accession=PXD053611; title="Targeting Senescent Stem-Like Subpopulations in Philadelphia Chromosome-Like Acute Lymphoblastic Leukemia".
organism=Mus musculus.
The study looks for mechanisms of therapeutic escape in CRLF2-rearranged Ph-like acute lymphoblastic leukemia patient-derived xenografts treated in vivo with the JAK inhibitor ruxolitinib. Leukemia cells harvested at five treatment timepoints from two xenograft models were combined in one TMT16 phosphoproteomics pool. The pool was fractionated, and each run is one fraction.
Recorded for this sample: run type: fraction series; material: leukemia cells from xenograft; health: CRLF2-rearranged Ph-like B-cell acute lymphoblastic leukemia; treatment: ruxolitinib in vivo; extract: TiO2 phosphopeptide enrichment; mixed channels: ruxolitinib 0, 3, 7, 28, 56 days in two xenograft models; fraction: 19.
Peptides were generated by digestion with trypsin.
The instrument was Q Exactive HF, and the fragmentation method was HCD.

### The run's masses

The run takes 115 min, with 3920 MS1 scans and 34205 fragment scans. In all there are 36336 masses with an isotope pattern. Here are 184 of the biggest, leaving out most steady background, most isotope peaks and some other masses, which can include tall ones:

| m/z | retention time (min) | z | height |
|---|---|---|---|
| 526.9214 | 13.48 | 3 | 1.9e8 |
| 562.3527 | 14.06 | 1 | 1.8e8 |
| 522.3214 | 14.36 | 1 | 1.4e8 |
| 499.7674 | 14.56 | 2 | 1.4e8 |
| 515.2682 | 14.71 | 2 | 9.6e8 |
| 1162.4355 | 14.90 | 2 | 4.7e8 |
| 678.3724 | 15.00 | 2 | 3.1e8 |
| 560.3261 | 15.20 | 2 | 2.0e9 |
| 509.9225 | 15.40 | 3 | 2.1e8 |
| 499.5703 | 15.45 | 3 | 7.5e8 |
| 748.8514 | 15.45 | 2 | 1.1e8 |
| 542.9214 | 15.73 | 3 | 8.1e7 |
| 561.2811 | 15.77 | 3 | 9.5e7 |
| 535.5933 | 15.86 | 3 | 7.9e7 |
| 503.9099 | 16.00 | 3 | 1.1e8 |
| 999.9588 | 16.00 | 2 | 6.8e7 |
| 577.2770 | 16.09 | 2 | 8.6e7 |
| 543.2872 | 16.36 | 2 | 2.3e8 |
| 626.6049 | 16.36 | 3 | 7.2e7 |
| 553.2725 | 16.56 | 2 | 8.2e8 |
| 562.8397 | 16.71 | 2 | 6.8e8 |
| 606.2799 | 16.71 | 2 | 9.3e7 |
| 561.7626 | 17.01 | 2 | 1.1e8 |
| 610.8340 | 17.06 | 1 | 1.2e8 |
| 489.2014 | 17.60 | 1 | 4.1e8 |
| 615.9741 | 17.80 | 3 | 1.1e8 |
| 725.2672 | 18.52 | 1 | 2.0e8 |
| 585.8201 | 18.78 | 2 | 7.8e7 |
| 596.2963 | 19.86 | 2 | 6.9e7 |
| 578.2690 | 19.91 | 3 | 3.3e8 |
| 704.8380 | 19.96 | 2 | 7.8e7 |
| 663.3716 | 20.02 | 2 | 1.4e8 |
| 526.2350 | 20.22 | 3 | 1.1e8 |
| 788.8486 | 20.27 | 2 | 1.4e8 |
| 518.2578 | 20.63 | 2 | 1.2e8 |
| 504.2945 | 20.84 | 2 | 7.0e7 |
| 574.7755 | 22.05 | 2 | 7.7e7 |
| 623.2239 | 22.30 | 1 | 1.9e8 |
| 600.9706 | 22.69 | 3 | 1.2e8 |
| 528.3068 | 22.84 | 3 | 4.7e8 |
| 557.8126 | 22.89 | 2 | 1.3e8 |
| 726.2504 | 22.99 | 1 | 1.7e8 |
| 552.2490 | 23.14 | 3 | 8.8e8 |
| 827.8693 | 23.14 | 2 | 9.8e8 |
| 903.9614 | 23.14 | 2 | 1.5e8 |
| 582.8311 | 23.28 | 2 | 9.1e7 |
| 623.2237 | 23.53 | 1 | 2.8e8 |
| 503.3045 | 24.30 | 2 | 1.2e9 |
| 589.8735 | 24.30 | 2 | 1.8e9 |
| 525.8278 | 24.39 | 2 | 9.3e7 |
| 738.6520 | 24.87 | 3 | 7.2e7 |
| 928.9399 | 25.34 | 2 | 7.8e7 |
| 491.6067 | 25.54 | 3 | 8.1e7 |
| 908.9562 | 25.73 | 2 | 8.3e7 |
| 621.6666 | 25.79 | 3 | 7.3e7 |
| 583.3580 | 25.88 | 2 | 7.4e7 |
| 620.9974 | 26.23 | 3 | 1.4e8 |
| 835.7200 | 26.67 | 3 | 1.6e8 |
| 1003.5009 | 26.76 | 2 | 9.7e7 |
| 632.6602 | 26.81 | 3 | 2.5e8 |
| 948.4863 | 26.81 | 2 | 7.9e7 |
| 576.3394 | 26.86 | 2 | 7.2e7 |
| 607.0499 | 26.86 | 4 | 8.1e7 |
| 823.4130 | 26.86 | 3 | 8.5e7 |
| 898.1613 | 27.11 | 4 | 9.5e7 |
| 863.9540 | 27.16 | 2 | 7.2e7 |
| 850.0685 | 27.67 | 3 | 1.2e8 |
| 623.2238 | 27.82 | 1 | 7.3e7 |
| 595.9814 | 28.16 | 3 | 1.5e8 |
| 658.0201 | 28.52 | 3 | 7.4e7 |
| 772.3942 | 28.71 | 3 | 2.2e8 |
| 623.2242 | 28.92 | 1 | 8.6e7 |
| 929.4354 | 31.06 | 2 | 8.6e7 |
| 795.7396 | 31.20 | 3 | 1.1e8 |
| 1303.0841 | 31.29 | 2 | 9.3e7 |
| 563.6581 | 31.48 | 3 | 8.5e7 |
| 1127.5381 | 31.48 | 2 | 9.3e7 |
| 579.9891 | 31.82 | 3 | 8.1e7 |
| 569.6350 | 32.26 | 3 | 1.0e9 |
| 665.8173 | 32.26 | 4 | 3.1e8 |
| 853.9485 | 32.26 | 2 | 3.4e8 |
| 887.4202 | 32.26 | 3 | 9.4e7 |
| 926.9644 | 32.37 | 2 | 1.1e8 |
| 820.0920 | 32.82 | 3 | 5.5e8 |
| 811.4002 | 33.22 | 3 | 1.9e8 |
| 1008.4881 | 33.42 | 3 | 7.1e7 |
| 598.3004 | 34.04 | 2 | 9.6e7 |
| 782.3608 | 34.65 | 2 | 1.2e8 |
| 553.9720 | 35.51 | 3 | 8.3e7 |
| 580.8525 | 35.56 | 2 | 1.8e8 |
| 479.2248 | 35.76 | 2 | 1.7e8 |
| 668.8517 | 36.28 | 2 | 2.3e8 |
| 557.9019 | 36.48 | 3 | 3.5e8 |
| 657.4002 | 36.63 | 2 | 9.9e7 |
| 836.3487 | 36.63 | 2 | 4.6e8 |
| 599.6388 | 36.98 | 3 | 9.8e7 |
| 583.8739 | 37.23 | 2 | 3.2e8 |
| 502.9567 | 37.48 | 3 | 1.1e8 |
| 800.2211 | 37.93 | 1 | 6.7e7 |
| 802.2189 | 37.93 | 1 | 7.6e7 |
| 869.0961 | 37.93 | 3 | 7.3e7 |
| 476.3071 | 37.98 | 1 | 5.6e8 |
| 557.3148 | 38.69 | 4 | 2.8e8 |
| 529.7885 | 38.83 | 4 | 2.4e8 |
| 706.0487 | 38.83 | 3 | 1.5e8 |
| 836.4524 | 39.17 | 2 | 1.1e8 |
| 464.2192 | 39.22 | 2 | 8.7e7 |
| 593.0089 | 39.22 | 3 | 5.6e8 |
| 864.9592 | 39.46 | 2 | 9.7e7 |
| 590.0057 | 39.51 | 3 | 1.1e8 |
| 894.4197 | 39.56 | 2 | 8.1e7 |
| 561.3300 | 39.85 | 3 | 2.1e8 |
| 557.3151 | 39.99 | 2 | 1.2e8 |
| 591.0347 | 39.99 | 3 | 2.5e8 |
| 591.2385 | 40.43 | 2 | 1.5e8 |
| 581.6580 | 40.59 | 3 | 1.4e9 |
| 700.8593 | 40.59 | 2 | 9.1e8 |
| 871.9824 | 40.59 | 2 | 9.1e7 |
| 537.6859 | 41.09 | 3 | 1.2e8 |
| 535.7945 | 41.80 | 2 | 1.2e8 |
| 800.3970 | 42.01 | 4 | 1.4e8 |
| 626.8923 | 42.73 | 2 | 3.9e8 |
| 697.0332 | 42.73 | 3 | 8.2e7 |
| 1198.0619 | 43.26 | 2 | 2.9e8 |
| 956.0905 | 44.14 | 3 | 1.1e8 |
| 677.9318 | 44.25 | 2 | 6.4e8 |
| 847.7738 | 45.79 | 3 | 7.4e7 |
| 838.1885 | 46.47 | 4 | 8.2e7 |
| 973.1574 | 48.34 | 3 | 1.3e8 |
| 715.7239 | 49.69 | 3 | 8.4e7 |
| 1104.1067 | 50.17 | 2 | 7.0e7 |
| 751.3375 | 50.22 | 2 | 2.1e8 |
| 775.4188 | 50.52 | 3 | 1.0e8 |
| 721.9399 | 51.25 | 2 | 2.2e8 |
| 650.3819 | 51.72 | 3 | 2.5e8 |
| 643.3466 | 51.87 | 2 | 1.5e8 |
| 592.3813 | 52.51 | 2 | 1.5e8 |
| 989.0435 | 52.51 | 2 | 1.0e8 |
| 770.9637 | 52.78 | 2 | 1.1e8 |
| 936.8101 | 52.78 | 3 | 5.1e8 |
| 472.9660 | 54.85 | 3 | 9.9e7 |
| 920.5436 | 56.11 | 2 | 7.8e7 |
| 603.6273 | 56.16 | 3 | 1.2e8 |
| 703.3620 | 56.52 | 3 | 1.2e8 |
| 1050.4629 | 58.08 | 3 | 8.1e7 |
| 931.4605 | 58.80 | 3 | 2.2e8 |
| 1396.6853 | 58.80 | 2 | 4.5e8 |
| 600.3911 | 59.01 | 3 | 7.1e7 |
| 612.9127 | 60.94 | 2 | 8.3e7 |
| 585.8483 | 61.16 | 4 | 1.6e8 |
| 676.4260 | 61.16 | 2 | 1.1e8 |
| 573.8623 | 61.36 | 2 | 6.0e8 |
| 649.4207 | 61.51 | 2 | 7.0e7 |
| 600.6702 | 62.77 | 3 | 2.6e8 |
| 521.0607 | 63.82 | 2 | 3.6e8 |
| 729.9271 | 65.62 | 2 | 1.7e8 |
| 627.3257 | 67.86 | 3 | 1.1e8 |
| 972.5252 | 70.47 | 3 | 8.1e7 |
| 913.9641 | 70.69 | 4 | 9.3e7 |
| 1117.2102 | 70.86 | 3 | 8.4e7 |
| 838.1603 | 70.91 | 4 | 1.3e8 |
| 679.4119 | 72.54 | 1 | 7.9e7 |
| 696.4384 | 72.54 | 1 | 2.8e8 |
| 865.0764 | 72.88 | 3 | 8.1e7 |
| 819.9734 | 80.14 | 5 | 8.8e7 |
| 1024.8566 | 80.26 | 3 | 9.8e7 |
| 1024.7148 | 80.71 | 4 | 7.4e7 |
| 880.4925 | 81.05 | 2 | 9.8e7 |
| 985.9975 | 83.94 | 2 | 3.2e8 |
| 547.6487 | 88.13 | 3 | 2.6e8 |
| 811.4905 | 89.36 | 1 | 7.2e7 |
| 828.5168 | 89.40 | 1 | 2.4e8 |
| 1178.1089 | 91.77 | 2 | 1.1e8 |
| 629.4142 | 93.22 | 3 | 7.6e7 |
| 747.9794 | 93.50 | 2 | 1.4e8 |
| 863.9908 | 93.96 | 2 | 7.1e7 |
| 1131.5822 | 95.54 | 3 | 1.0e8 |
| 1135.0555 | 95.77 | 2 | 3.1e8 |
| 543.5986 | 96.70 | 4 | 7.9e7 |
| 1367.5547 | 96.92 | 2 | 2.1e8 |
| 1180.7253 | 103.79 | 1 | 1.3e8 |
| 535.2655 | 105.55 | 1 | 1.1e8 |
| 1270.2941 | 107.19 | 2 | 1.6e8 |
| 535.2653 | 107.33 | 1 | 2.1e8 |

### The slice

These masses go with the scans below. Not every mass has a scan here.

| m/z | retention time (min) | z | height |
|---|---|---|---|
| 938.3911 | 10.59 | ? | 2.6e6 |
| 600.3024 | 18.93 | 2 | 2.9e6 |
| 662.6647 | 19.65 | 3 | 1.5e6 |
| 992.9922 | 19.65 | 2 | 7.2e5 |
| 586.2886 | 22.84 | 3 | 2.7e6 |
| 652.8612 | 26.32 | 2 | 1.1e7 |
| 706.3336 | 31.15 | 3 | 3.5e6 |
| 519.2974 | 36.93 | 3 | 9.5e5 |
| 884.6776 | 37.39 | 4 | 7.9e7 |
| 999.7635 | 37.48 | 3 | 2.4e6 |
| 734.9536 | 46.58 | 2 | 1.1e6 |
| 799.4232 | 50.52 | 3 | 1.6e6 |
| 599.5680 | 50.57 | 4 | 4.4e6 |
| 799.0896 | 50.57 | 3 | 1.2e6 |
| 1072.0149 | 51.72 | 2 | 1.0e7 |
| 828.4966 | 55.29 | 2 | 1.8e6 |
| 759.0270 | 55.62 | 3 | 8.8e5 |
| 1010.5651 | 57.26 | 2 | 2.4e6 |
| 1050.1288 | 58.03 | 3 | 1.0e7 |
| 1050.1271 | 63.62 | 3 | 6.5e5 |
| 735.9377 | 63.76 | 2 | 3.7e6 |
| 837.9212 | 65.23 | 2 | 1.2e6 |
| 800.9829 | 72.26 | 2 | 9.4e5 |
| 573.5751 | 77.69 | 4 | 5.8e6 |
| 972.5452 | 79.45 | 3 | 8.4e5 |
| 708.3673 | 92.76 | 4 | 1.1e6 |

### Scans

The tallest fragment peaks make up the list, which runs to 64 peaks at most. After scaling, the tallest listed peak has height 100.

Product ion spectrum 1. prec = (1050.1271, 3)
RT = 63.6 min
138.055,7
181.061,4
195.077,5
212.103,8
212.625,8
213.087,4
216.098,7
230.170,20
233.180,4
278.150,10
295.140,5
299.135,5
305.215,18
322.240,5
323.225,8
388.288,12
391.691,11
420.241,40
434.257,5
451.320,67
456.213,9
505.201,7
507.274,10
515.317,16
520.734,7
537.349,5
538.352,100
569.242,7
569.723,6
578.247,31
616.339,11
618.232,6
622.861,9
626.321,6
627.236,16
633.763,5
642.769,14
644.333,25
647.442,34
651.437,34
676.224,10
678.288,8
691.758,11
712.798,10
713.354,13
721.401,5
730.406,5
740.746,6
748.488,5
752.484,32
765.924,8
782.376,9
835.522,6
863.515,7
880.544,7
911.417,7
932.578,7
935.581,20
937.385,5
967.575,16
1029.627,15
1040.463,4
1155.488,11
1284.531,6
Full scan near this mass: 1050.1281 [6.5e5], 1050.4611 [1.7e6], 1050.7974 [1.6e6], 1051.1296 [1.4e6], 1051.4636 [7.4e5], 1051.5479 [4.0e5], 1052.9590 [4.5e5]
Peptide: [TMTpro]-DSETSSEDDSDSEDEMPVTVNTPQAR as its M+3 isotope - about even, 60%
Matched peaks: {"278.15": "y5-NH3^2", "305.22": "intact tag", "420.24": "b1", "507.27": "b2", "911.42": "b6", "1040.46": "b7", "1155.49": "b8"}

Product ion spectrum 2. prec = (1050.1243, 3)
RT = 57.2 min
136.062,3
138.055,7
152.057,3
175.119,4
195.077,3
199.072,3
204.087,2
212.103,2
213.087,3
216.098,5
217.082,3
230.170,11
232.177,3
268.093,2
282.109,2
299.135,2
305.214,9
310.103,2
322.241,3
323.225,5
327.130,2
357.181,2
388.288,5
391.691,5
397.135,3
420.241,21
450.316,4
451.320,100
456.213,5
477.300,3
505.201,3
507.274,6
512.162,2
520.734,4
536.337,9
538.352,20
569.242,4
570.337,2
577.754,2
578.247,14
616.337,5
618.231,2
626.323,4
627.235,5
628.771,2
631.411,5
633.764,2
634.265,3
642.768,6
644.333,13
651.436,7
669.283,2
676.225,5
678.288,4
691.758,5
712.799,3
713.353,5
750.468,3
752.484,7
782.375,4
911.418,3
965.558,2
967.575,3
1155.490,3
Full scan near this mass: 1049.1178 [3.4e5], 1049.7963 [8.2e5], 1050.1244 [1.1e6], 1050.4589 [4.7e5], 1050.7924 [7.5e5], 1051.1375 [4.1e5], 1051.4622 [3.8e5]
Peptide: [TMTpro]-DSETSSEDDSDSEDEMPVTVNTPQAR as its M+3 isotope - less likely, 35%; else [TMTpro]-DSETSSEDDSDSEDEMPVTVN[Deamidated]TPQAR as its M+2 isotope - less likely, 15%; else [TMTpro]-DSETSSEDDSDSEDEMPVTVNTPQ[Deamidated]AR as its M+2 isotope - less likely, 5%
Either deamidation, or the instrument picked a heavier isotope.
Matched peaks (top candidate): {"175.12": "y1", "305.21": "intact tag", "420.24": "b1", "507.27": "b2", "1155.49": "b8"}

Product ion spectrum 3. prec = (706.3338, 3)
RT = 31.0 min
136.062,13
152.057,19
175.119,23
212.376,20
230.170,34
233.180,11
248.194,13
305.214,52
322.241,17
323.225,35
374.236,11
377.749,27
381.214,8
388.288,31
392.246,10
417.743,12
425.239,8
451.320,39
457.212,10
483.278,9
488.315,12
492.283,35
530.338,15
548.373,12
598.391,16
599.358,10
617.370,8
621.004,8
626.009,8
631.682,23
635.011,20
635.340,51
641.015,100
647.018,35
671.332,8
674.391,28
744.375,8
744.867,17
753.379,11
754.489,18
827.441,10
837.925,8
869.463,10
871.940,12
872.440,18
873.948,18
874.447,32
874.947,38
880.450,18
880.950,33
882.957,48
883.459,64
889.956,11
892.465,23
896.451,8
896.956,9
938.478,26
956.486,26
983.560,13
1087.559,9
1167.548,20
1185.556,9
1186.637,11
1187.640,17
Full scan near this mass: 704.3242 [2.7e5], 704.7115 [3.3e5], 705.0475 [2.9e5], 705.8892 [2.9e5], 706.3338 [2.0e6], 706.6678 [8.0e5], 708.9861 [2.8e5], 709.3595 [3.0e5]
Peptide: [TMTpro]-SRS[Phospho]HS[Phospho]DNDRFK[TMTpro] - more likely than not, 70%; else [TMTpro]-S[Phospho]RSHS[Phospho]DNDRFK[TMTpro] - less likely, 20%
Positional isomers that this scan does not fully resolve.
Matched peaks (top candidate): {"305.21": "intact tag", "377.75": "y3^2", "392.25": "b1", "451.32": "y1", "483.28": "y5-H2O^2", "492.28": "y5^2", "530.34": "b2-H2O", "598.39": "y2", "617.37": "b3-H3PO4", "754.49": "y3", "983.56": "y5"}

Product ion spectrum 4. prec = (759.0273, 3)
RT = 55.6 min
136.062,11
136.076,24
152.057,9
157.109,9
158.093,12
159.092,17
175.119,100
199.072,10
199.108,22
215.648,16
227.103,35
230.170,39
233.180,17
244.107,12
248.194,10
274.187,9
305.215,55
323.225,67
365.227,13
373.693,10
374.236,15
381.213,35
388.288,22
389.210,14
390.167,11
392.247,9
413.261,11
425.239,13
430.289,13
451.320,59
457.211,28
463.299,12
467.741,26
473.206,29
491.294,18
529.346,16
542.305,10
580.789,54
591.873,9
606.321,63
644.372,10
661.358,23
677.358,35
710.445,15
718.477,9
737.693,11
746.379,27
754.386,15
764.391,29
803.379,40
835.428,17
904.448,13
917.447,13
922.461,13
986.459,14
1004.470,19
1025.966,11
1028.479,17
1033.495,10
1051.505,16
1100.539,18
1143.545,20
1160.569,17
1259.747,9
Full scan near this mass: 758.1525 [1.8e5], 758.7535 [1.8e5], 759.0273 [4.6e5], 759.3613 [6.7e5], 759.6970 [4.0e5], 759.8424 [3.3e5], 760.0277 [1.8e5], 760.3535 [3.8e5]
Peptide: [TMTpro]-WDASASEPEYM[Oxidation]EEVRR - almost certain, 99%
Matched peaks: {"136.08": "immonium Y", "157.11": "y1-H2O", "158.09": "y1-NH3", "159.09": "immonium W", "175.12": "y1", "215.65": "y3^2", "305.22": "intact tag", "390.17": "internal PEY", "413.26": "y3-NH3", "430.29": "y3", "463.30": "a1", "491.29": "b1", "542.31": "y4-NH3", "606.32": "b2", "677.36": "b3", "737.69": "precursor-CH4SO^3", "746.38": "b4-H2O", "764.39": "b4", "835.43": "b5", "904.45": "b6-H2O", "922.46": "b6", "1033.50": "b7-H2O", "1051.51": "b7", "1160.57": "y9-CH4SO"}

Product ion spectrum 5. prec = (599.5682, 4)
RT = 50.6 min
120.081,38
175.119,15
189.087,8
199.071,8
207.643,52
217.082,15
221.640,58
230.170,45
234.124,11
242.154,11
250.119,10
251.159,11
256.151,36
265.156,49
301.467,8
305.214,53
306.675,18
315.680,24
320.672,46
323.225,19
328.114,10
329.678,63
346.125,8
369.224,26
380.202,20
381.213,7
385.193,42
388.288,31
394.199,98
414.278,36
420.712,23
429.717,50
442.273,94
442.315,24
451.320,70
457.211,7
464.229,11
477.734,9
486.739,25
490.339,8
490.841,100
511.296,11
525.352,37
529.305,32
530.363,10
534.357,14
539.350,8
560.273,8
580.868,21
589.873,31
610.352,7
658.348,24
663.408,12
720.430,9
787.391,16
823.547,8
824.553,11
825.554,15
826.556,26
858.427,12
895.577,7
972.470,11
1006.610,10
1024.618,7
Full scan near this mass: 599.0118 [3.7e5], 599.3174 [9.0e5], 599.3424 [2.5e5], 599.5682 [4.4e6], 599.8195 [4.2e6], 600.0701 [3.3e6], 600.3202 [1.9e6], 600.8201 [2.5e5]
Peptide: [TMTpro]-HSEEANFES[Phospho]PK[TMTpro]K[TMTpro] - almost certain, 99%
Matched peaks: {"120.08": "immonium F", "189.09": "internal SE-CO", "199.07": "internal SE-H2O", "217.08": "internal SE", "221.64": "b1^2", "256.15": "b2-H2O^2", "265.16": "b2^2", "305.21": "intact tag", "320.67": "b3-H2O^2", "328.11": "internal SEE-H2O", "329.68": "b3^2", "346.13": "internal SEE", "385.19": "b4-H2O^2", "394.20": "b4^2", "414.28": "a1", "420.71": "b5-H2O^2", "429.72": "b5^2", "442.27": "b1", "442.32": "y2^2", "451.32": "y1", "477.73": "b6-H2O^2", "486.74": "b6^2", "490.84": "y3^2", "511.30": "b2-H2O", "525.35": "y4-H3PO4^2", "529.31": "b2", "530.36": "internal PK[TMTpro]", "560.27": "b7^2", "589.87": "y5-H3PO4^2", "658.35": "b3", "663.41": "y6-H3PO4^2", "720.43": "y7-H3PO4^2", "787.39": "b4", "858.43": "b5", "972.47": "b6"}

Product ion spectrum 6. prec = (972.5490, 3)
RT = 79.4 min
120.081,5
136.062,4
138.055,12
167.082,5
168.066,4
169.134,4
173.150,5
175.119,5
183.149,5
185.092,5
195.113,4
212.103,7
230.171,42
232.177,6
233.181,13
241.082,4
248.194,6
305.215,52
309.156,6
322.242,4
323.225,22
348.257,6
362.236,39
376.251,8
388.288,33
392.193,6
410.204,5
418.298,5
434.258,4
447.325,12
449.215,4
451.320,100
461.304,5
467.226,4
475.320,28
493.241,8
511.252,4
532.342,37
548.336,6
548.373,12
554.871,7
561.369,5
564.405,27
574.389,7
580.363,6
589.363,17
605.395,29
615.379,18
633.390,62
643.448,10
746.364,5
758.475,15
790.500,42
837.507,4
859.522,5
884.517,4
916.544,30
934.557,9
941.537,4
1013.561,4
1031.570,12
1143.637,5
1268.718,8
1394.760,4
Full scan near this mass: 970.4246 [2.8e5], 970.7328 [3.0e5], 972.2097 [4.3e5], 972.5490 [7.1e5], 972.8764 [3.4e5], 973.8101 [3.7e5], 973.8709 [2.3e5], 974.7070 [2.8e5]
Peptide: [TMTpro]-GIGTPPNTTPIK[TMTpro]N[Deamidated]GS[Phospho]PEIK[TMTpro] as its M+1 isotope - highly likely, 85%
Matched peaks: {"195.11": "internal PP", "212.10": "internal PN", "305.22": "intact tag", "309.16": "internal PPN", "362.24": "b1", "410.20": "internal TPPN", "447.33": "a2", "451.32": "y1", "475.32": "b2", "511.25": "internal PPNTT", "532.34": "b3", "548.34": "internal K[TMTpro]N[Deamidated]", "564.41": "y2", "605.40": "a4", "615.38": "b4-H2O", "633.39": "b4", "643.45": "internal PIK[TMTpro]", "758.48": "internal PIK[TMTpro]N[Deamidated]", "790.50": "y4", "837.51": "y10-H3PO4^2", "859.52": "y5-H3PO4", "916.54": "y6-H3PO4", "941.54": "b7", "1031.57": "y7-H3PO4", "1143.64": "b9"}

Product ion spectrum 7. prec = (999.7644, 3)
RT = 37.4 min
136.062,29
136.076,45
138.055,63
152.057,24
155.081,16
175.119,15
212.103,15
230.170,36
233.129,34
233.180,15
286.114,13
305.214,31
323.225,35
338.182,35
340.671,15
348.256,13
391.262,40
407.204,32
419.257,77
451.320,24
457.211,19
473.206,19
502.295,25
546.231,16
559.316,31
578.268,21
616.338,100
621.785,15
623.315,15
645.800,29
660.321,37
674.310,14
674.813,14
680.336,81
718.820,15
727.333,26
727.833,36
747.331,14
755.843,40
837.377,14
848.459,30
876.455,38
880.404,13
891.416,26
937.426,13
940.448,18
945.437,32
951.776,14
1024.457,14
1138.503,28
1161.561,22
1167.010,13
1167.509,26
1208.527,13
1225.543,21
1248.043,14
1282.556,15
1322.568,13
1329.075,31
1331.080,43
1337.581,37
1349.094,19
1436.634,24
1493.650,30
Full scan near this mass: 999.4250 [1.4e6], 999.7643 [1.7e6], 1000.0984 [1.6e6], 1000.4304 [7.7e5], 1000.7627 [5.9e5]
Peptide: [TMTpro]-NM[Oxidation]GGPYGGGNYGPGGSGGSGGYGGRS[Phospho]RY as its M+1 isotope - highly likely, 85%
Matched peaks: {"136.08": "immonium Y", "212.10": "internal GGP", "286.11": "internal GGGN", "305.21": "intact tag", "338.18": "y2", "391.26": "a1", "407.20": "y3-H3PO4", "419.26": "b1", "502.30": "b2-CH4SO", "546.23": "internal PYGGGN", "559.32": "b3-CH4SO", "578.27": "y12-H3PO4^2", "616.34": "b4-CH4SO", "621.79": "y13-H3PO4^2", "623.32": "b3", "680.34": "b4", "727.33": "y16-H3PO4^2", "727.83": "y16-H3PO4^2 iso1", "755.84": "y17-H3PO4^2", "837.38": "y18-H3PO4^2", "876.46": "b6-CH4SO", "940.45": "b6", "1138.50": "y25-H3PO4^2", "1161.56": "b10-CH4SO", "1167.01": "y26-H3PO4^2", "1167.51": "y26-H3PO4^2 iso1", "1208.53": "b10-NH3"}

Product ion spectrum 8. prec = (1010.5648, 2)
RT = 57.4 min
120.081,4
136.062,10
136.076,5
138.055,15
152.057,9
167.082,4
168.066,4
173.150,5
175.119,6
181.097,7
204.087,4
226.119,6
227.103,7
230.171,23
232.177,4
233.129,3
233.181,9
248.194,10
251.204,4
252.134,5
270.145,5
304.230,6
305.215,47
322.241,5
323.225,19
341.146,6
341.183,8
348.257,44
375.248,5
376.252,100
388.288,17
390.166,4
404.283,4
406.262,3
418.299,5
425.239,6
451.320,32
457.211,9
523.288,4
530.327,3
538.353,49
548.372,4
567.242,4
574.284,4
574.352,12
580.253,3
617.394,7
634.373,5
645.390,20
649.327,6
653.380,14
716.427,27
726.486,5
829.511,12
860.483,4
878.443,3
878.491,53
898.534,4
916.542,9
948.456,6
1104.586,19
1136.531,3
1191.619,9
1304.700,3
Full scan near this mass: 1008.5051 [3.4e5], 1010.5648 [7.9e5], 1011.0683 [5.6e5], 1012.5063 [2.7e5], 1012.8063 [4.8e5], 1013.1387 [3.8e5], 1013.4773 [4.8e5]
Peptide: [TMTpro]-APTAALSPEPQDSK[TMTpro] - almost certain, 99%
Matched peaks: {"226.12": "internal PQ", "227.10": "internal PE", "252.13": "internal PTA-H2O", "270.15": "internal PTA", "305.22": "intact tag", "341.15": "internal PQD", "341.18": "internal PTAA", "348.26": "a1", "376.25": "b1", "451.32": "y1", "538.35": "y2", "567.24": "internal PEPQD", "574.35": "b3", "617.39": "a4", "645.39": "b4", "653.38": "y3", "716.43": "b5", "829.51": "b6", "860.48": "y5-H2O", "878.49": "y5", "898.53": "b7-H2O", "916.54": "b7", "1104.59": "y7", "1191.62": "y8", "1304.70": "y9"}

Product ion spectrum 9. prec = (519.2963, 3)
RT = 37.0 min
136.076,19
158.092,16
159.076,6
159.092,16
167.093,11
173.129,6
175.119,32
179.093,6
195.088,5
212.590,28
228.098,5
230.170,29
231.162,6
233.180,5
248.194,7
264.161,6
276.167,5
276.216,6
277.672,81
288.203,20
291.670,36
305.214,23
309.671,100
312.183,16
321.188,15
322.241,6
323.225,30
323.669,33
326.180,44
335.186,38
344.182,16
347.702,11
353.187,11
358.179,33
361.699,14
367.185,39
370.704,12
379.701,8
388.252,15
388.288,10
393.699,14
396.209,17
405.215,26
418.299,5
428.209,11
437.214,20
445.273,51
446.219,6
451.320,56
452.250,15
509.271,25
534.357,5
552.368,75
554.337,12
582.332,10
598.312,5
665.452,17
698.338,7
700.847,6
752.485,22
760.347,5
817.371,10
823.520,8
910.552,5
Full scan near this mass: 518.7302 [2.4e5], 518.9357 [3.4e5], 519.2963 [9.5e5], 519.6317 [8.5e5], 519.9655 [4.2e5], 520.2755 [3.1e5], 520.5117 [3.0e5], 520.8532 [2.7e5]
Peptide: [TMTpro]-M[Oxidation]GHSASLTK[TMTpro] - almost certain, 99%
Matched peaks: {"305.21": "intact tag", "323.67": "b3^2", "358.18": "b4-H2O^2", "367.19": "b4^2", "393.70": "b5-H2O^2", "437.21": "b6-H2O^2", "445.27": "b2-CH4SO", "446.22": "b6^2", "451.32": "y1", "452.25": "b1", "509.27": "b2", "534.36": "y2-H2O", "552.37": "y2", "582.33": "b3-CH4SO", "665.45": "y3", "752.49": "y4", "823.52": "y5", "910.55": "y6"}

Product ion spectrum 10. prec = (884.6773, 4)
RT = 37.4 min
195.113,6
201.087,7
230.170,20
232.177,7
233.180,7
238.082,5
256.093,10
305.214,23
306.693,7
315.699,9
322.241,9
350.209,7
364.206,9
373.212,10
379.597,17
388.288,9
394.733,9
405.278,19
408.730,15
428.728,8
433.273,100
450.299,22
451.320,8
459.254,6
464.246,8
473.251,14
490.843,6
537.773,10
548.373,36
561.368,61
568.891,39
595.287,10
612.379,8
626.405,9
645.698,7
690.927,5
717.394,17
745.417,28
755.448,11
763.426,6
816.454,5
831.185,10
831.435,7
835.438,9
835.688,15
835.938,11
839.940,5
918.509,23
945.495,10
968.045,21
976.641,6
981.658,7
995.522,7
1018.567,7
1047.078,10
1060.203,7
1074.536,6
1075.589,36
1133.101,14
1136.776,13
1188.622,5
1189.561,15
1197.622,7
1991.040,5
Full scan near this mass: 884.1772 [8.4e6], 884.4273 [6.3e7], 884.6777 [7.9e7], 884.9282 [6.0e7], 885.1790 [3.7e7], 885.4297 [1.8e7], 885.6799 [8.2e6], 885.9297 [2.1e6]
Peptide: no peptide assigned

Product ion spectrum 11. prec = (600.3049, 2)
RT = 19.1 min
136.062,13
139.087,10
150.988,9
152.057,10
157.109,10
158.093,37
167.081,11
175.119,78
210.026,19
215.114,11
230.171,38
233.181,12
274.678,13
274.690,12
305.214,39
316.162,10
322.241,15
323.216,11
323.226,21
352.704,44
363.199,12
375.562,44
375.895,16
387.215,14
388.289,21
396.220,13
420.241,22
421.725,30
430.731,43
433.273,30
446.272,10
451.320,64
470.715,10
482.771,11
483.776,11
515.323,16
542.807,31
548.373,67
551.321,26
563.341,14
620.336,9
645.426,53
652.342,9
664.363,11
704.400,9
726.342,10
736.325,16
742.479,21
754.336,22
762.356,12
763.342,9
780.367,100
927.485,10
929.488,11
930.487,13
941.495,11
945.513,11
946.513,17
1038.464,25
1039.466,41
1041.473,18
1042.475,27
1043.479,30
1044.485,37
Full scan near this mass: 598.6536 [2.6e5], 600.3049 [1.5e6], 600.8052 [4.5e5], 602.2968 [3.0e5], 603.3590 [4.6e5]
Peptide: [TMTpro]-DC[Carbamidomethyl]SSLTGR - highly likely, 95%
Matched peaks: {"157.11": "y1-H2O", "158.09": "y1-NH3", "175.12": "y1", "215.11": "y2-NH3", "305.21": "intact tag", "316.16": "y3-NH3", "420.24": "b1", "446.27": "y4", "620.34": "y6", "726.34": "a4", "736.33": "b4-H2O", "754.34": "b4", "762.36": "y7-H2O", "763.34": "y7-NH3", "780.37": "y7"}

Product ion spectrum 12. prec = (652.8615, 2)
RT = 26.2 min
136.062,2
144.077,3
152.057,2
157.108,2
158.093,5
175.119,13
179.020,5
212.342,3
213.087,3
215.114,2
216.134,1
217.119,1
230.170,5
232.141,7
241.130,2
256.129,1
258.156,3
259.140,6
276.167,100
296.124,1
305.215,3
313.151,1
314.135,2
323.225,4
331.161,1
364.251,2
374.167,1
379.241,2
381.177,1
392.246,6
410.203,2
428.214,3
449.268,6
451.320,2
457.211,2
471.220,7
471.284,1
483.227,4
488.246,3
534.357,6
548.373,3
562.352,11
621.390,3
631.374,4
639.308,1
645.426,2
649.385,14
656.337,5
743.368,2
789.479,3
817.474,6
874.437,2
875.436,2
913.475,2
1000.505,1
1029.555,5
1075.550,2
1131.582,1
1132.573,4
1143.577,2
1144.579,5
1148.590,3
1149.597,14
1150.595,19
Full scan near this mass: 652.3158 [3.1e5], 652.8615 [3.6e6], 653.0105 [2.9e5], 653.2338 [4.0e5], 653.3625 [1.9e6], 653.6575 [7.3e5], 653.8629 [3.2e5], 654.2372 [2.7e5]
Peptide: [TMTpro]-SGLSPAPDTR - almost certain, 99%
Matched peaks: {"157.11": "y1-H2O", "158.09": "y1-NH3", "175.12": "y1", "213.09": "internal PD", "256.13": "internal SPA", "258.16": "y2-H2O", "259.14": "y2-NH3", "276.17": "y2", "296.12": "internal PDT-H2O", "305.22": "intact tag", "314.14": "internal PDT", "364.25": "a1", "374.17": "y3-NH3", "381.18": "internal PAPD", "392.25": "b1", "449.27": "b2", "471.22": "y4-NH3", "488.25": "y4", "534.36": "a3", "562.35": "b3", "621.39": "a4", "631.37": "b4-H2O", "639.31": "y6-NH3", "649.39": "b4", "656.34": "y6", "743.37": "y7", "789.48": "a6", "817.47": "b6", "913.48": "y9", "1029.56": "b8"}

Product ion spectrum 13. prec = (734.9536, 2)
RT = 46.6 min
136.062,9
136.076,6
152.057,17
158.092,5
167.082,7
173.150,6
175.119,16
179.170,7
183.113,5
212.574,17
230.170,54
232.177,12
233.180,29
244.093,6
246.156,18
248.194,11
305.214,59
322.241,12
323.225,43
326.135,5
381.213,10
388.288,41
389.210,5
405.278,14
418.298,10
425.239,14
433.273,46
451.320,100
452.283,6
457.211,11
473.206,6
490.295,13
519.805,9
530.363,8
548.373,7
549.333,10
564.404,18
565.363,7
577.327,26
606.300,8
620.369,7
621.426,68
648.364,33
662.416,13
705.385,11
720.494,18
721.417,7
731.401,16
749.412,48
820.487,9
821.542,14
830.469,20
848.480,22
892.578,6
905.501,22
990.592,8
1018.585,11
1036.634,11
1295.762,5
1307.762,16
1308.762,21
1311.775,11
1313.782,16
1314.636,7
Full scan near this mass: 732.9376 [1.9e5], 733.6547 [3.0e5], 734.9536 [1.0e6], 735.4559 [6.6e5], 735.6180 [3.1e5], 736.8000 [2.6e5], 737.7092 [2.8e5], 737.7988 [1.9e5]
Peptide: [TMTpro]-QGSATVGLK[TMTpro] - almost certain, 99%
Matched peaks: {"305.21": "intact tag", "405.28": "a1", "433.27": "b1", "451.32": "y1", "490.30": "b2", "549.33": "a3", "564.40": "y2", "577.33": "b3", "620.37": "a4", "621.43": "y3", "648.36": "b4", "720.49": "y4", "721.42": "a5", "731.40": "b5-H2O", "749.41": "b5", "820.49": "a6", "821.54": "y5", "830.47": "b6-H2O", "848.48": "b6", "892.58": "y6", "905.50": "b7", "990.59": "a8", "1018.59": "b8", "1036.63": "y8"}

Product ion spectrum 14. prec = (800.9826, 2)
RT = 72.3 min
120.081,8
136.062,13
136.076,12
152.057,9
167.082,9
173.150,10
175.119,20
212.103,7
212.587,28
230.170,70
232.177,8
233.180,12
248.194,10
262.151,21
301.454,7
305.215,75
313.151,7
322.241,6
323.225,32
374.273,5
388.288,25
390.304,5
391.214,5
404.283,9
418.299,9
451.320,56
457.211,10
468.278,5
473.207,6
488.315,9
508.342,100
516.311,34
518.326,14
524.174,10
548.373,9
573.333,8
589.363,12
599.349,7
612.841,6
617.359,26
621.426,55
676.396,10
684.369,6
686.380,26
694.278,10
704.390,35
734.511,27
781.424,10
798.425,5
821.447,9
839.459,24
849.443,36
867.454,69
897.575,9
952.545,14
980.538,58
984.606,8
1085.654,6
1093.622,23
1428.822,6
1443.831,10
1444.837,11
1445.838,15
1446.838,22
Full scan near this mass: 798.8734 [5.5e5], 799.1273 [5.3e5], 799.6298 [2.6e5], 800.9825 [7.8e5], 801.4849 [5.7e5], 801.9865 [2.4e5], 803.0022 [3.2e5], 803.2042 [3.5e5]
Peptide: [TMTpro]-PNTSYIIGK[TMTpro] - almost certain, 99%
Matched peaks: {"136.08": "immonium Y", "305.22": "intact tag", "374.27": "a1", "451.32": "y1", "488.32": "a2", "508.34": "y2", "516.31": "b2", "589.36": "a3", "599.35": "b3-H2O", "617.36": "b3", "621.43": "y3", "676.40": "a4", "686.38": "b4-H2O", "704.39": "b4", "734.51": "y4", "839.46": "a5", "849.44": "b5-H2O", "867.45": "b5", "897.58": "y5", "952.55": "a6", "980.54": "b6", "984.61": "y6", "1085.65": "y7", "1093.62": "b7"}

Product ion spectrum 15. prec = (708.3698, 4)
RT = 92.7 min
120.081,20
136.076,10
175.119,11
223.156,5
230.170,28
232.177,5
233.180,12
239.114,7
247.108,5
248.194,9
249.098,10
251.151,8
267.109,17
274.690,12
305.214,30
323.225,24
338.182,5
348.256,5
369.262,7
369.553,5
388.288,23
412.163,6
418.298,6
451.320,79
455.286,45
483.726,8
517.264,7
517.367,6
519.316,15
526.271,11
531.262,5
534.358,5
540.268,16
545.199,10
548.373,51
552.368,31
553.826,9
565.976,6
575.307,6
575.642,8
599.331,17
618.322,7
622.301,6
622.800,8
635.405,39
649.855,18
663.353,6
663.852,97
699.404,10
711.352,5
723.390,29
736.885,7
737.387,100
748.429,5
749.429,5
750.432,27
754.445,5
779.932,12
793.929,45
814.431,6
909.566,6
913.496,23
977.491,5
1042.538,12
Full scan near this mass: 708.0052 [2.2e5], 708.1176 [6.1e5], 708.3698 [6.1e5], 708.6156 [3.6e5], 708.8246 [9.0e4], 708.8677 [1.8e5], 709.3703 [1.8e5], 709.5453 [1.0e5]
Peptide: [TMTpro]-K[TMTpro]GDQC[Carbamidomethyl]EFLHEYDM[Oxidation]TK[TMTpro] as its M+1 isotope - almost certain, 99%
Matched peaks: {"120.08": "immonium F", "136.08": "immonium Y", "223.16": "internal LH-CO", "239.11": "internal HE-CO", "249.10": "internal HE-H2O", "251.15": "internal LH", "267.11": "internal HE", "305.21": "intact tag", "369.26": "b1^2", "451.32": "y1", "455.29": "b3^2", "519.32": "b4^2", "534.36": "y2-H2O", "545.20": "internal HEYD", "552.37": "y2", "575.31": "b9^3", "575.64": "b9^3 iso1", "599.33": "b5^2", "618.32": "b10^3", "622.30": "y7^2", "622.80": "y7^2 iso1", "635.41": "y3-CH4SO", "663.85": "b6^2", "699.40": "y3", "737.39": "b7^2", "750.43": "y4-CH4SO", "793.93": "b8^2", "814.43": "y4", "909.57": "b3", "913.50": "y5-CH4SO", "977.49": "y5", "1042.54": "y6-CH4SO"}

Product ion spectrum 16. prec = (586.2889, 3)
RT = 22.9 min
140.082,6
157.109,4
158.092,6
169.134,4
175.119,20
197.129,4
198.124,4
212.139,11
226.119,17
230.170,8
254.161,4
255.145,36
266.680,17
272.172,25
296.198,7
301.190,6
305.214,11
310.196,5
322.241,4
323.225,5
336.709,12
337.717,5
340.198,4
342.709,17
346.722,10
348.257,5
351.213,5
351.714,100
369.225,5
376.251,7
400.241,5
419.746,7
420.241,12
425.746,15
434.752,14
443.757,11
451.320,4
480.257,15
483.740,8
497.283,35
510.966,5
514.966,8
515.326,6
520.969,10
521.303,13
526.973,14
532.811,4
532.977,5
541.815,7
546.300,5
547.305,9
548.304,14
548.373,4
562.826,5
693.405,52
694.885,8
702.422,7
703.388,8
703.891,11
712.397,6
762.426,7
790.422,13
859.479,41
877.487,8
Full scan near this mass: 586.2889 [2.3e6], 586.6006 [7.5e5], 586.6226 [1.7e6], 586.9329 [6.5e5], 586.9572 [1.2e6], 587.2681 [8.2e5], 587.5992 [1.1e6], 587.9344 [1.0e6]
Peptide: [TMTpro]-ARST[Phospho]PS[Phospho]PVPQPR - more likely than not, 80%; else [TMTpro]-ARS[Phospho]TPS[Phospho]PVPQPR - less likely, 15%
Positional isomers that this scan does not fully resolve.
Matched peaks (top candidate): {"157.11": "y1-H2O", "158.09": "y1-NH3", "169.13": "internal PV-CO", "175.12": "y1", "197.13": "internal PV", "198.12": "internal PQ-CO", "226.12": "internal PQ", "254.16": "y2-H2O", "255.15": "y2-NH3", "266.68": "b2^2", "272.17": "y2", "301.19": "b3-H2O^2", "305.21": "intact tag", "310.20": "b3^2", "348.26": "a1", "351.71": "b4-H3PO4^2", "376.25": "b1", "400.24": "b5-H3PO4^2", "480.26": "y4-NH3", "483.74": "b6-H3PO4^2", "497.28": "y4", "515.33": "b2-NH3", "693.41": "y6", "702.42": "b4-H3PO4", "762.43": "y7-H3PO4", "859.48": "y8-H3PO4"}

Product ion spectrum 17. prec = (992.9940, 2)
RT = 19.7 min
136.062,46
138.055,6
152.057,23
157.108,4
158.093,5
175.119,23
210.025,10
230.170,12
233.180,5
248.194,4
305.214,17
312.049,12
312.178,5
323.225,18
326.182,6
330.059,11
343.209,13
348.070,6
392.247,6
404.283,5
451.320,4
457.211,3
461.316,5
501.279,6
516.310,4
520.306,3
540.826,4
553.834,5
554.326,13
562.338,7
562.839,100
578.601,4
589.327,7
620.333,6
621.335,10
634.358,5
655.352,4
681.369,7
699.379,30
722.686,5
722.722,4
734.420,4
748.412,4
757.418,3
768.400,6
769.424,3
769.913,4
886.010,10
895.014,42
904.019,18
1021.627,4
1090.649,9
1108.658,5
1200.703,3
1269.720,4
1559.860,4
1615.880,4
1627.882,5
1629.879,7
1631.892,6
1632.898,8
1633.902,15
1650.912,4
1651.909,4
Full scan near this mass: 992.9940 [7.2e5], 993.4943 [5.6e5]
Peptide: [TMTpro]-SQS[Phospho]K[TMTpro]S[Phospho]PTGTPAR - more likely than not, 80%; else [TMTpro]-SQS[Phospho]K[TMTpro]SPT[Phospho]GTPAR - less likely, 10%
Positional isomers that this scan does not fully resolve.
Matched peaks (top candidate): {"157.11": "y1-H2O", "158.09": "y1-NH3", "175.12": "y1", "305.21": "intact tag", "326.18": "y3-NH3", "343.21": "y3", "392.25": "b1", "501.28": "y5", "520.31": "b2", "589.33": "b3-H3PO4", "681.37": "y7-H2O", "699.38": "y7", "768.40": "y8-H3PO4", "1021.63": "b4-H3PO4", "1200.70": "y9-H3PO4"}

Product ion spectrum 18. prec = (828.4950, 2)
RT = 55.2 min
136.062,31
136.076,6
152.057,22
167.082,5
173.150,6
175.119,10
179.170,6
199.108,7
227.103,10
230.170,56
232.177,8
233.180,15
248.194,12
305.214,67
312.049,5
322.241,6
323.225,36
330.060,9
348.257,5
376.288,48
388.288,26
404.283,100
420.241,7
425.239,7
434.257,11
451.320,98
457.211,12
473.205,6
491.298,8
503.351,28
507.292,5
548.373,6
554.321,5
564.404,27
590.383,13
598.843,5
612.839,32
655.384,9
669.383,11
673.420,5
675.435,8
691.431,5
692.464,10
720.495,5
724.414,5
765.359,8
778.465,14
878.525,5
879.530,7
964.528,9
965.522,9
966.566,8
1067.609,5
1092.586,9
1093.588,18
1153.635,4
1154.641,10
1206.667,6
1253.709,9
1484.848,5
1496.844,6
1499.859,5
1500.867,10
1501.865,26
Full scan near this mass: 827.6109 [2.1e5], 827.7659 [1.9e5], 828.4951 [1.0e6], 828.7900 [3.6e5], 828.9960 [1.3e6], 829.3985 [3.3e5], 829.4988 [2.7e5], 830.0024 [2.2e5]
Peptide: [TMTpro]-VVSTSGEQLK[TMTpro] - almost certain, 99%
Matched peaks: {"305.21": "intact tag", "376.29": "a1", "404.28": "b1", "451.32": "y1", "503.35": "b2", "564.40": "y2", "590.38": "b3", "673.42": "b4-H2O", "675.44": "y3-NH3", "691.43": "b4", "692.46": "y3", "778.47": "b5", "878.53": "y5", "964.53": "b7", "1092.59": "b8", "1153.64": "y8"}

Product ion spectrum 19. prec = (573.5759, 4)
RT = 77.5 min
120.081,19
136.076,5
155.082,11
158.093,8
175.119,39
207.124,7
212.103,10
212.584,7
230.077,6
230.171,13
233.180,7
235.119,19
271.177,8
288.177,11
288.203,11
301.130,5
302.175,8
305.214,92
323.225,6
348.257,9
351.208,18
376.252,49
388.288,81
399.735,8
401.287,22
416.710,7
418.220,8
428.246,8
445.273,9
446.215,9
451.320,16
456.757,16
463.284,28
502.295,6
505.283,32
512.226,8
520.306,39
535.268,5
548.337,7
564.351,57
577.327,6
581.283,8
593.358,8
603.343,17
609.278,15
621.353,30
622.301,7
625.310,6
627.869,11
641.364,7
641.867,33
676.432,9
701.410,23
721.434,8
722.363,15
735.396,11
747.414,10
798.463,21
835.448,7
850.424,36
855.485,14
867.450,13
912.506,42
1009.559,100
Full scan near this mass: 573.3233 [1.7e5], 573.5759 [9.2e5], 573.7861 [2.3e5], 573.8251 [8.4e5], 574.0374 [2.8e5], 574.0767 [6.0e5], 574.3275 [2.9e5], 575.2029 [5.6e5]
Peptide: [TMTpro]-ASGTNDK[TMTpro]PGGPHYILR - almost certain, 99%
Matched peaks: {"136.08": "immonium Y", "155.08": "internal PG", "158.09": "y1-NH3", "175.12": "y1", "207.12": "internal PH-CO", "212.10": "internal PGG", "230.08": "internal ND", "235.12": "internal PH", "271.18": "y2-NH3", "288.20": "y2", "301.13": "internal HY", "305.21": "intact tag", "348.26": "a1", "351.21": "y5^2", "376.25": "b1", "399.74": "y6^2", "401.29": "y3", "428.25": "y7^2", "445.27": "b2-H2O", "446.22": "internal PGGPH", "456.76": "y8^2", "463.28": "b2", "502.30": "b3-H2O", "505.28": "y9^2", "520.31": "b3", "548.34": "internal DK[TMTpro]", "564.35": "y4", "593.36": "a4", "603.34": "b4-H2O", "609.28": "internal PGGPHY", "621.35": "b4", "641.87": "b7^2", "701.41": "y5", "721.43": "y10^2", "735.40": "b5", "747.41": "b10^2", "798.46": "y6", "850.42": "b6", "855.49": "y7", "912.51": "y8", "1009.56": "y9"}

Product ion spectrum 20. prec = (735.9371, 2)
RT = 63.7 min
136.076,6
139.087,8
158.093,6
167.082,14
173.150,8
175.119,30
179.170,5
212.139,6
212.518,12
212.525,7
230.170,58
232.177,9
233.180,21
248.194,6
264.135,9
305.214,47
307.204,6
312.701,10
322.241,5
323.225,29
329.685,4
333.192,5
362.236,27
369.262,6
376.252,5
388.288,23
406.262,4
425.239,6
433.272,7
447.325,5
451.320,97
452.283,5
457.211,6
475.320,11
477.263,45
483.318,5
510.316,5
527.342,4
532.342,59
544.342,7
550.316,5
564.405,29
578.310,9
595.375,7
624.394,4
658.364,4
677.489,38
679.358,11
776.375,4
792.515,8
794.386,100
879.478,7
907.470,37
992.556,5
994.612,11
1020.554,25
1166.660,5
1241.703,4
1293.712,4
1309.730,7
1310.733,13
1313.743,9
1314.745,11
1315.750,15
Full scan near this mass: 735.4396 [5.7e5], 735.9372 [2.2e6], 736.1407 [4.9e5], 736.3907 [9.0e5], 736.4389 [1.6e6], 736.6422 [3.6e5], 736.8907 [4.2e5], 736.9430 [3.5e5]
Peptide: [TMTpro]-GDTTDLLK[TMTpro] - almost certain, 99%
Matched peaks: {"305.21": "intact tag", "362.24": "b1", "451.32": "y1", "477.26": "b2", "550.32": "a3", "564.41": "y2", "578.31": "b3", "677.49": "y3", "679.36": "b4", "776.38": "b5-H2O", "792.52": "y4", "794.39": "b5", "879.48": "a6", "907.47": "b6", "992.56": "a7", "994.61": "y6", "1020.55": "b7"}

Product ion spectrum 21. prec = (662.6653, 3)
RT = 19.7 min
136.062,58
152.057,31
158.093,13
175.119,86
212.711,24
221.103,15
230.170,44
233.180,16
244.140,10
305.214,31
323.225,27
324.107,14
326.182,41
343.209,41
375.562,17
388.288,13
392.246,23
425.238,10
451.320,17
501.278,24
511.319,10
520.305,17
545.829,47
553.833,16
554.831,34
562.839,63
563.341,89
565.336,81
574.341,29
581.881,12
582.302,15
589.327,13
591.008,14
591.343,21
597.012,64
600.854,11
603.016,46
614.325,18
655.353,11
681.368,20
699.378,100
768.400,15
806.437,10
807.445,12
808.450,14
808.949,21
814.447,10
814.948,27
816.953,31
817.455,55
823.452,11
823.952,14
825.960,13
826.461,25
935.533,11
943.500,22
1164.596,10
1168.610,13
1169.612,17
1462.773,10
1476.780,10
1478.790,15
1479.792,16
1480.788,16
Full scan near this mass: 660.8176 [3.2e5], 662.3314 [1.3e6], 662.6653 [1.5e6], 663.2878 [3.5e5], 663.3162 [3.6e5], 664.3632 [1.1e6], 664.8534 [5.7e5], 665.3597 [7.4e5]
Peptide: [TMTpro]-SQS[Phospho]K[TMTpro]S[Phospho]PTGTPAR as its M+1 isotope - highly likely, 90%; else [TMTpro]-SQS[Phospho]K[TMTpro]SPT[Phospho]GTPAR as its M+1 isotope - less likely, 5%
Positional isomers that this scan does not fully resolve.
Matched peaks (top candidate): {"158.09": "y1-NH3", "175.12": "y1", "305.21": "intact tag", "326.18": "y3-NH3", "343.21": "y3", "392.25": "b1", "501.28": "y5", "511.32": "b4-H3PO4^2", "520.31": "b2", "589.33": "b3-H3PO4", "600.85": "y9-H3PO4^2", "681.37": "y7-H2O", "699.38": "y7", "768.40": "y8-H3PO4"}

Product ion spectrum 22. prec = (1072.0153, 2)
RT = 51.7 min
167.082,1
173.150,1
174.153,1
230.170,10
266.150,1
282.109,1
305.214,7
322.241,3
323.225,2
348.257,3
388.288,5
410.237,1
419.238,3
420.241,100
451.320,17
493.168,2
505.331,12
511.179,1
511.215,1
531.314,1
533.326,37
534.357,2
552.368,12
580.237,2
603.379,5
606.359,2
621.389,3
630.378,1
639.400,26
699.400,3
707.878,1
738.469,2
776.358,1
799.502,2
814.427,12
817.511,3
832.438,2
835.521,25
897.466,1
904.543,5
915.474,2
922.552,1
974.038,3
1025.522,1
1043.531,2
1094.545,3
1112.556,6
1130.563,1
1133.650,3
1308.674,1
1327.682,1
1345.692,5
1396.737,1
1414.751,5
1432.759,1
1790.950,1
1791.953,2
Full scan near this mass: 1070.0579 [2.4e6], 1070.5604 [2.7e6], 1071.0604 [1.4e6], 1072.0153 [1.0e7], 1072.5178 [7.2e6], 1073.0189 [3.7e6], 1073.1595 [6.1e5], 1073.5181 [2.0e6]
Peptide: [TMTpro]-DIPS[Phospho]DTQS[Phospho]PVSTK[TMTpro] - more likely than not, 75%; else [TMTpro]-DIPSDT[Phospho]QS[Phospho]PVSTK[TMTpro] - less likely, 25%
Positional isomers that this scan does not fully resolve.
Matched peaks (top candidate): {"305.21": "intact tag", "420.24": "b1", "451.32": "y1", "493.17": "internal IPS[Phospho]D", "505.33": "a2", "533.33": "b2", "534.36": "y2-H2O", "552.37": "y2", "621.39": "y3-H2O", "630.38": "b3", "639.40": "y3", "699.40": "b4-H3PO4", "738.47": "y4", "814.43": "b5-H3PO4", "817.51": "y5-H2O", "835.52": "y5", "904.54": "y6-H3PO4", "915.47": "b6-H3PO4", "1043.53": "b7-H3PO4", "1133.65": "y8-H3PO4"}

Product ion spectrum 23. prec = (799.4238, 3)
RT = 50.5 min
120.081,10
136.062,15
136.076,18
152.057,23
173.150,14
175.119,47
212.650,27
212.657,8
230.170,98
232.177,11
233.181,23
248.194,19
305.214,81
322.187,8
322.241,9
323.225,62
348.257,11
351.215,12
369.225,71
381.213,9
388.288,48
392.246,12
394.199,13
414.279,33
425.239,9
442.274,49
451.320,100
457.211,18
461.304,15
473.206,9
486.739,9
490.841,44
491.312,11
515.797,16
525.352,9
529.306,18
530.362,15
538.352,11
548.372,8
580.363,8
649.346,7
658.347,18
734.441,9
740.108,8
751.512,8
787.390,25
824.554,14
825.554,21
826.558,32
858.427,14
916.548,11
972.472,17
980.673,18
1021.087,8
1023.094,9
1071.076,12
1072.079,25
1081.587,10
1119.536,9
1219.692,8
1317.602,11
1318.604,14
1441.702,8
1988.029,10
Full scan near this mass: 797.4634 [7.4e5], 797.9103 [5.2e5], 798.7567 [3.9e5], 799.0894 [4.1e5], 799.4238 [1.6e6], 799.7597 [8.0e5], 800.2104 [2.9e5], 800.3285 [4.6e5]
Peptide: [TMTpro]-HSEEANFES[Phospho]PK[TMTpro]K[TMTpro] as its M+1 isotope - almost certain, 99%
Matched peaks: {"120.08": "immonium F", "305.21": "intact tag", "394.20": "b4^2", "414.28": "a1", "442.27": "b1", "451.32": "y1", "486.74": "b6^2", "490.84": "y3^2", "525.35": "y4-H3PO4^2", "529.31": "b2", "658.35": "b3", "787.39": "b4", "858.43": "b5", "972.47": "b6", "980.67": "y3", "1119.54": "b7", "1317.60": "b9-H3PO4", "1318.60": "b9-H3PO4 iso1"}

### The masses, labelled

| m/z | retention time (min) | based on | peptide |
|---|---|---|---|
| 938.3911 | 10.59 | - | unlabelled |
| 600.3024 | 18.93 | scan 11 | [TMTpro]-DC[Carbamidomethyl]SSLTGR |
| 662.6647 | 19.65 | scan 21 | [TMTpro]-SQS[Phospho]K[TMTpro]S[Phospho]PTGTPAR as its M+1 isotope (site uncertain) |
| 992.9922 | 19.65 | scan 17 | [TMTpro]-SQS[Phospho]K[TMTpro]S[Phospho]PTGTPAR (site uncertain) |
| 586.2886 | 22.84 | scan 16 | [TMTpro]-ARST[Phospho]PS[Phospho]PVPQPR (site uncertain) |
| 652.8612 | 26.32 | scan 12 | [TMTpro]-SGLSPAPDTR |
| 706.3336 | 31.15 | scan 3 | [TMTpro]-SRS[Phospho]HS[Phospho]DNDRFK[TMTpro] (site uncertain) |
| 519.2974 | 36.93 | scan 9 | [TMTpro]-M[Oxidation]GHSASLTK[TMTpro] |
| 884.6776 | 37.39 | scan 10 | unlabelled |
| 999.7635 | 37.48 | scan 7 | [TMTpro]-NM[Oxidation]GGPYGGGNYGPGGSGGSGGYGGRS[Phospho]RY as its M+1 isotope |
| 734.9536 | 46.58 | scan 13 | [TMTpro]-QGSATVGLK[TMTpro] |
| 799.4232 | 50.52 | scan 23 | [TMTpro]-HSEEANFES[Phospho]PK[TMTpro]K[TMTpro] as its M+1 isotope |
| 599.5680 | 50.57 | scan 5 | [TMTpro]-HSEEANFES[Phospho]PK[TMTpro]K[TMTpro] |
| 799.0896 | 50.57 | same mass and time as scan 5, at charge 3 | [TMTpro]-HSEEANFES[Phospho]PK[TMTpro]K[TMTpro] |
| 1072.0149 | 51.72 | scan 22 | [TMTpro]-DIPS[Phospho]DTQS[Phospho]PVSTK[TMTpro] (site uncertain) |
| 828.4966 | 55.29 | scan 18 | [TMTpro]-VVSTSGEQLK[TMTpro] |
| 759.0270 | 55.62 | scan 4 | [TMTpro]-WDASASEPEYM[Oxidation]EEVRR |
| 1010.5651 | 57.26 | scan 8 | [TMTpro]-APTAALSPEPQDSK[TMTpro] |
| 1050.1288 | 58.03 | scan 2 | [TMTpro]-DSETSSEDDSDSEDEMPVTVNTPQAR as its M+3 isotope (only a guess) |
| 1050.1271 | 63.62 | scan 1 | [TMTpro]-DSETSSEDDSDSEDEMPVTVNTPQAR as its M+3 isotope (uncertain) |
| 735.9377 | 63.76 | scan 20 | [TMTpro]-GDTTDLLK[TMTpro] |
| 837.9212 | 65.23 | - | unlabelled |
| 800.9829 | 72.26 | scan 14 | [TMTpro]-PNTSYIIGK[TMTpro] |
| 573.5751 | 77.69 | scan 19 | [TMTpro]-ASGTNDK[TMTpro]PGGPHYILR |
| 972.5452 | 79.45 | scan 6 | [TMTpro]-GIGTPPNTTPIK[TMTpro]N[Deamidated]GS[Phospho]PEIK[TMTpro] as its M+1 isotope |
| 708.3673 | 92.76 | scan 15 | [TMTpro]-K[TMTpro]GDQC[Carbamidomethyl]EFLHEYDM[Oxidation]TK[TMTpro] as its M+1 isotope |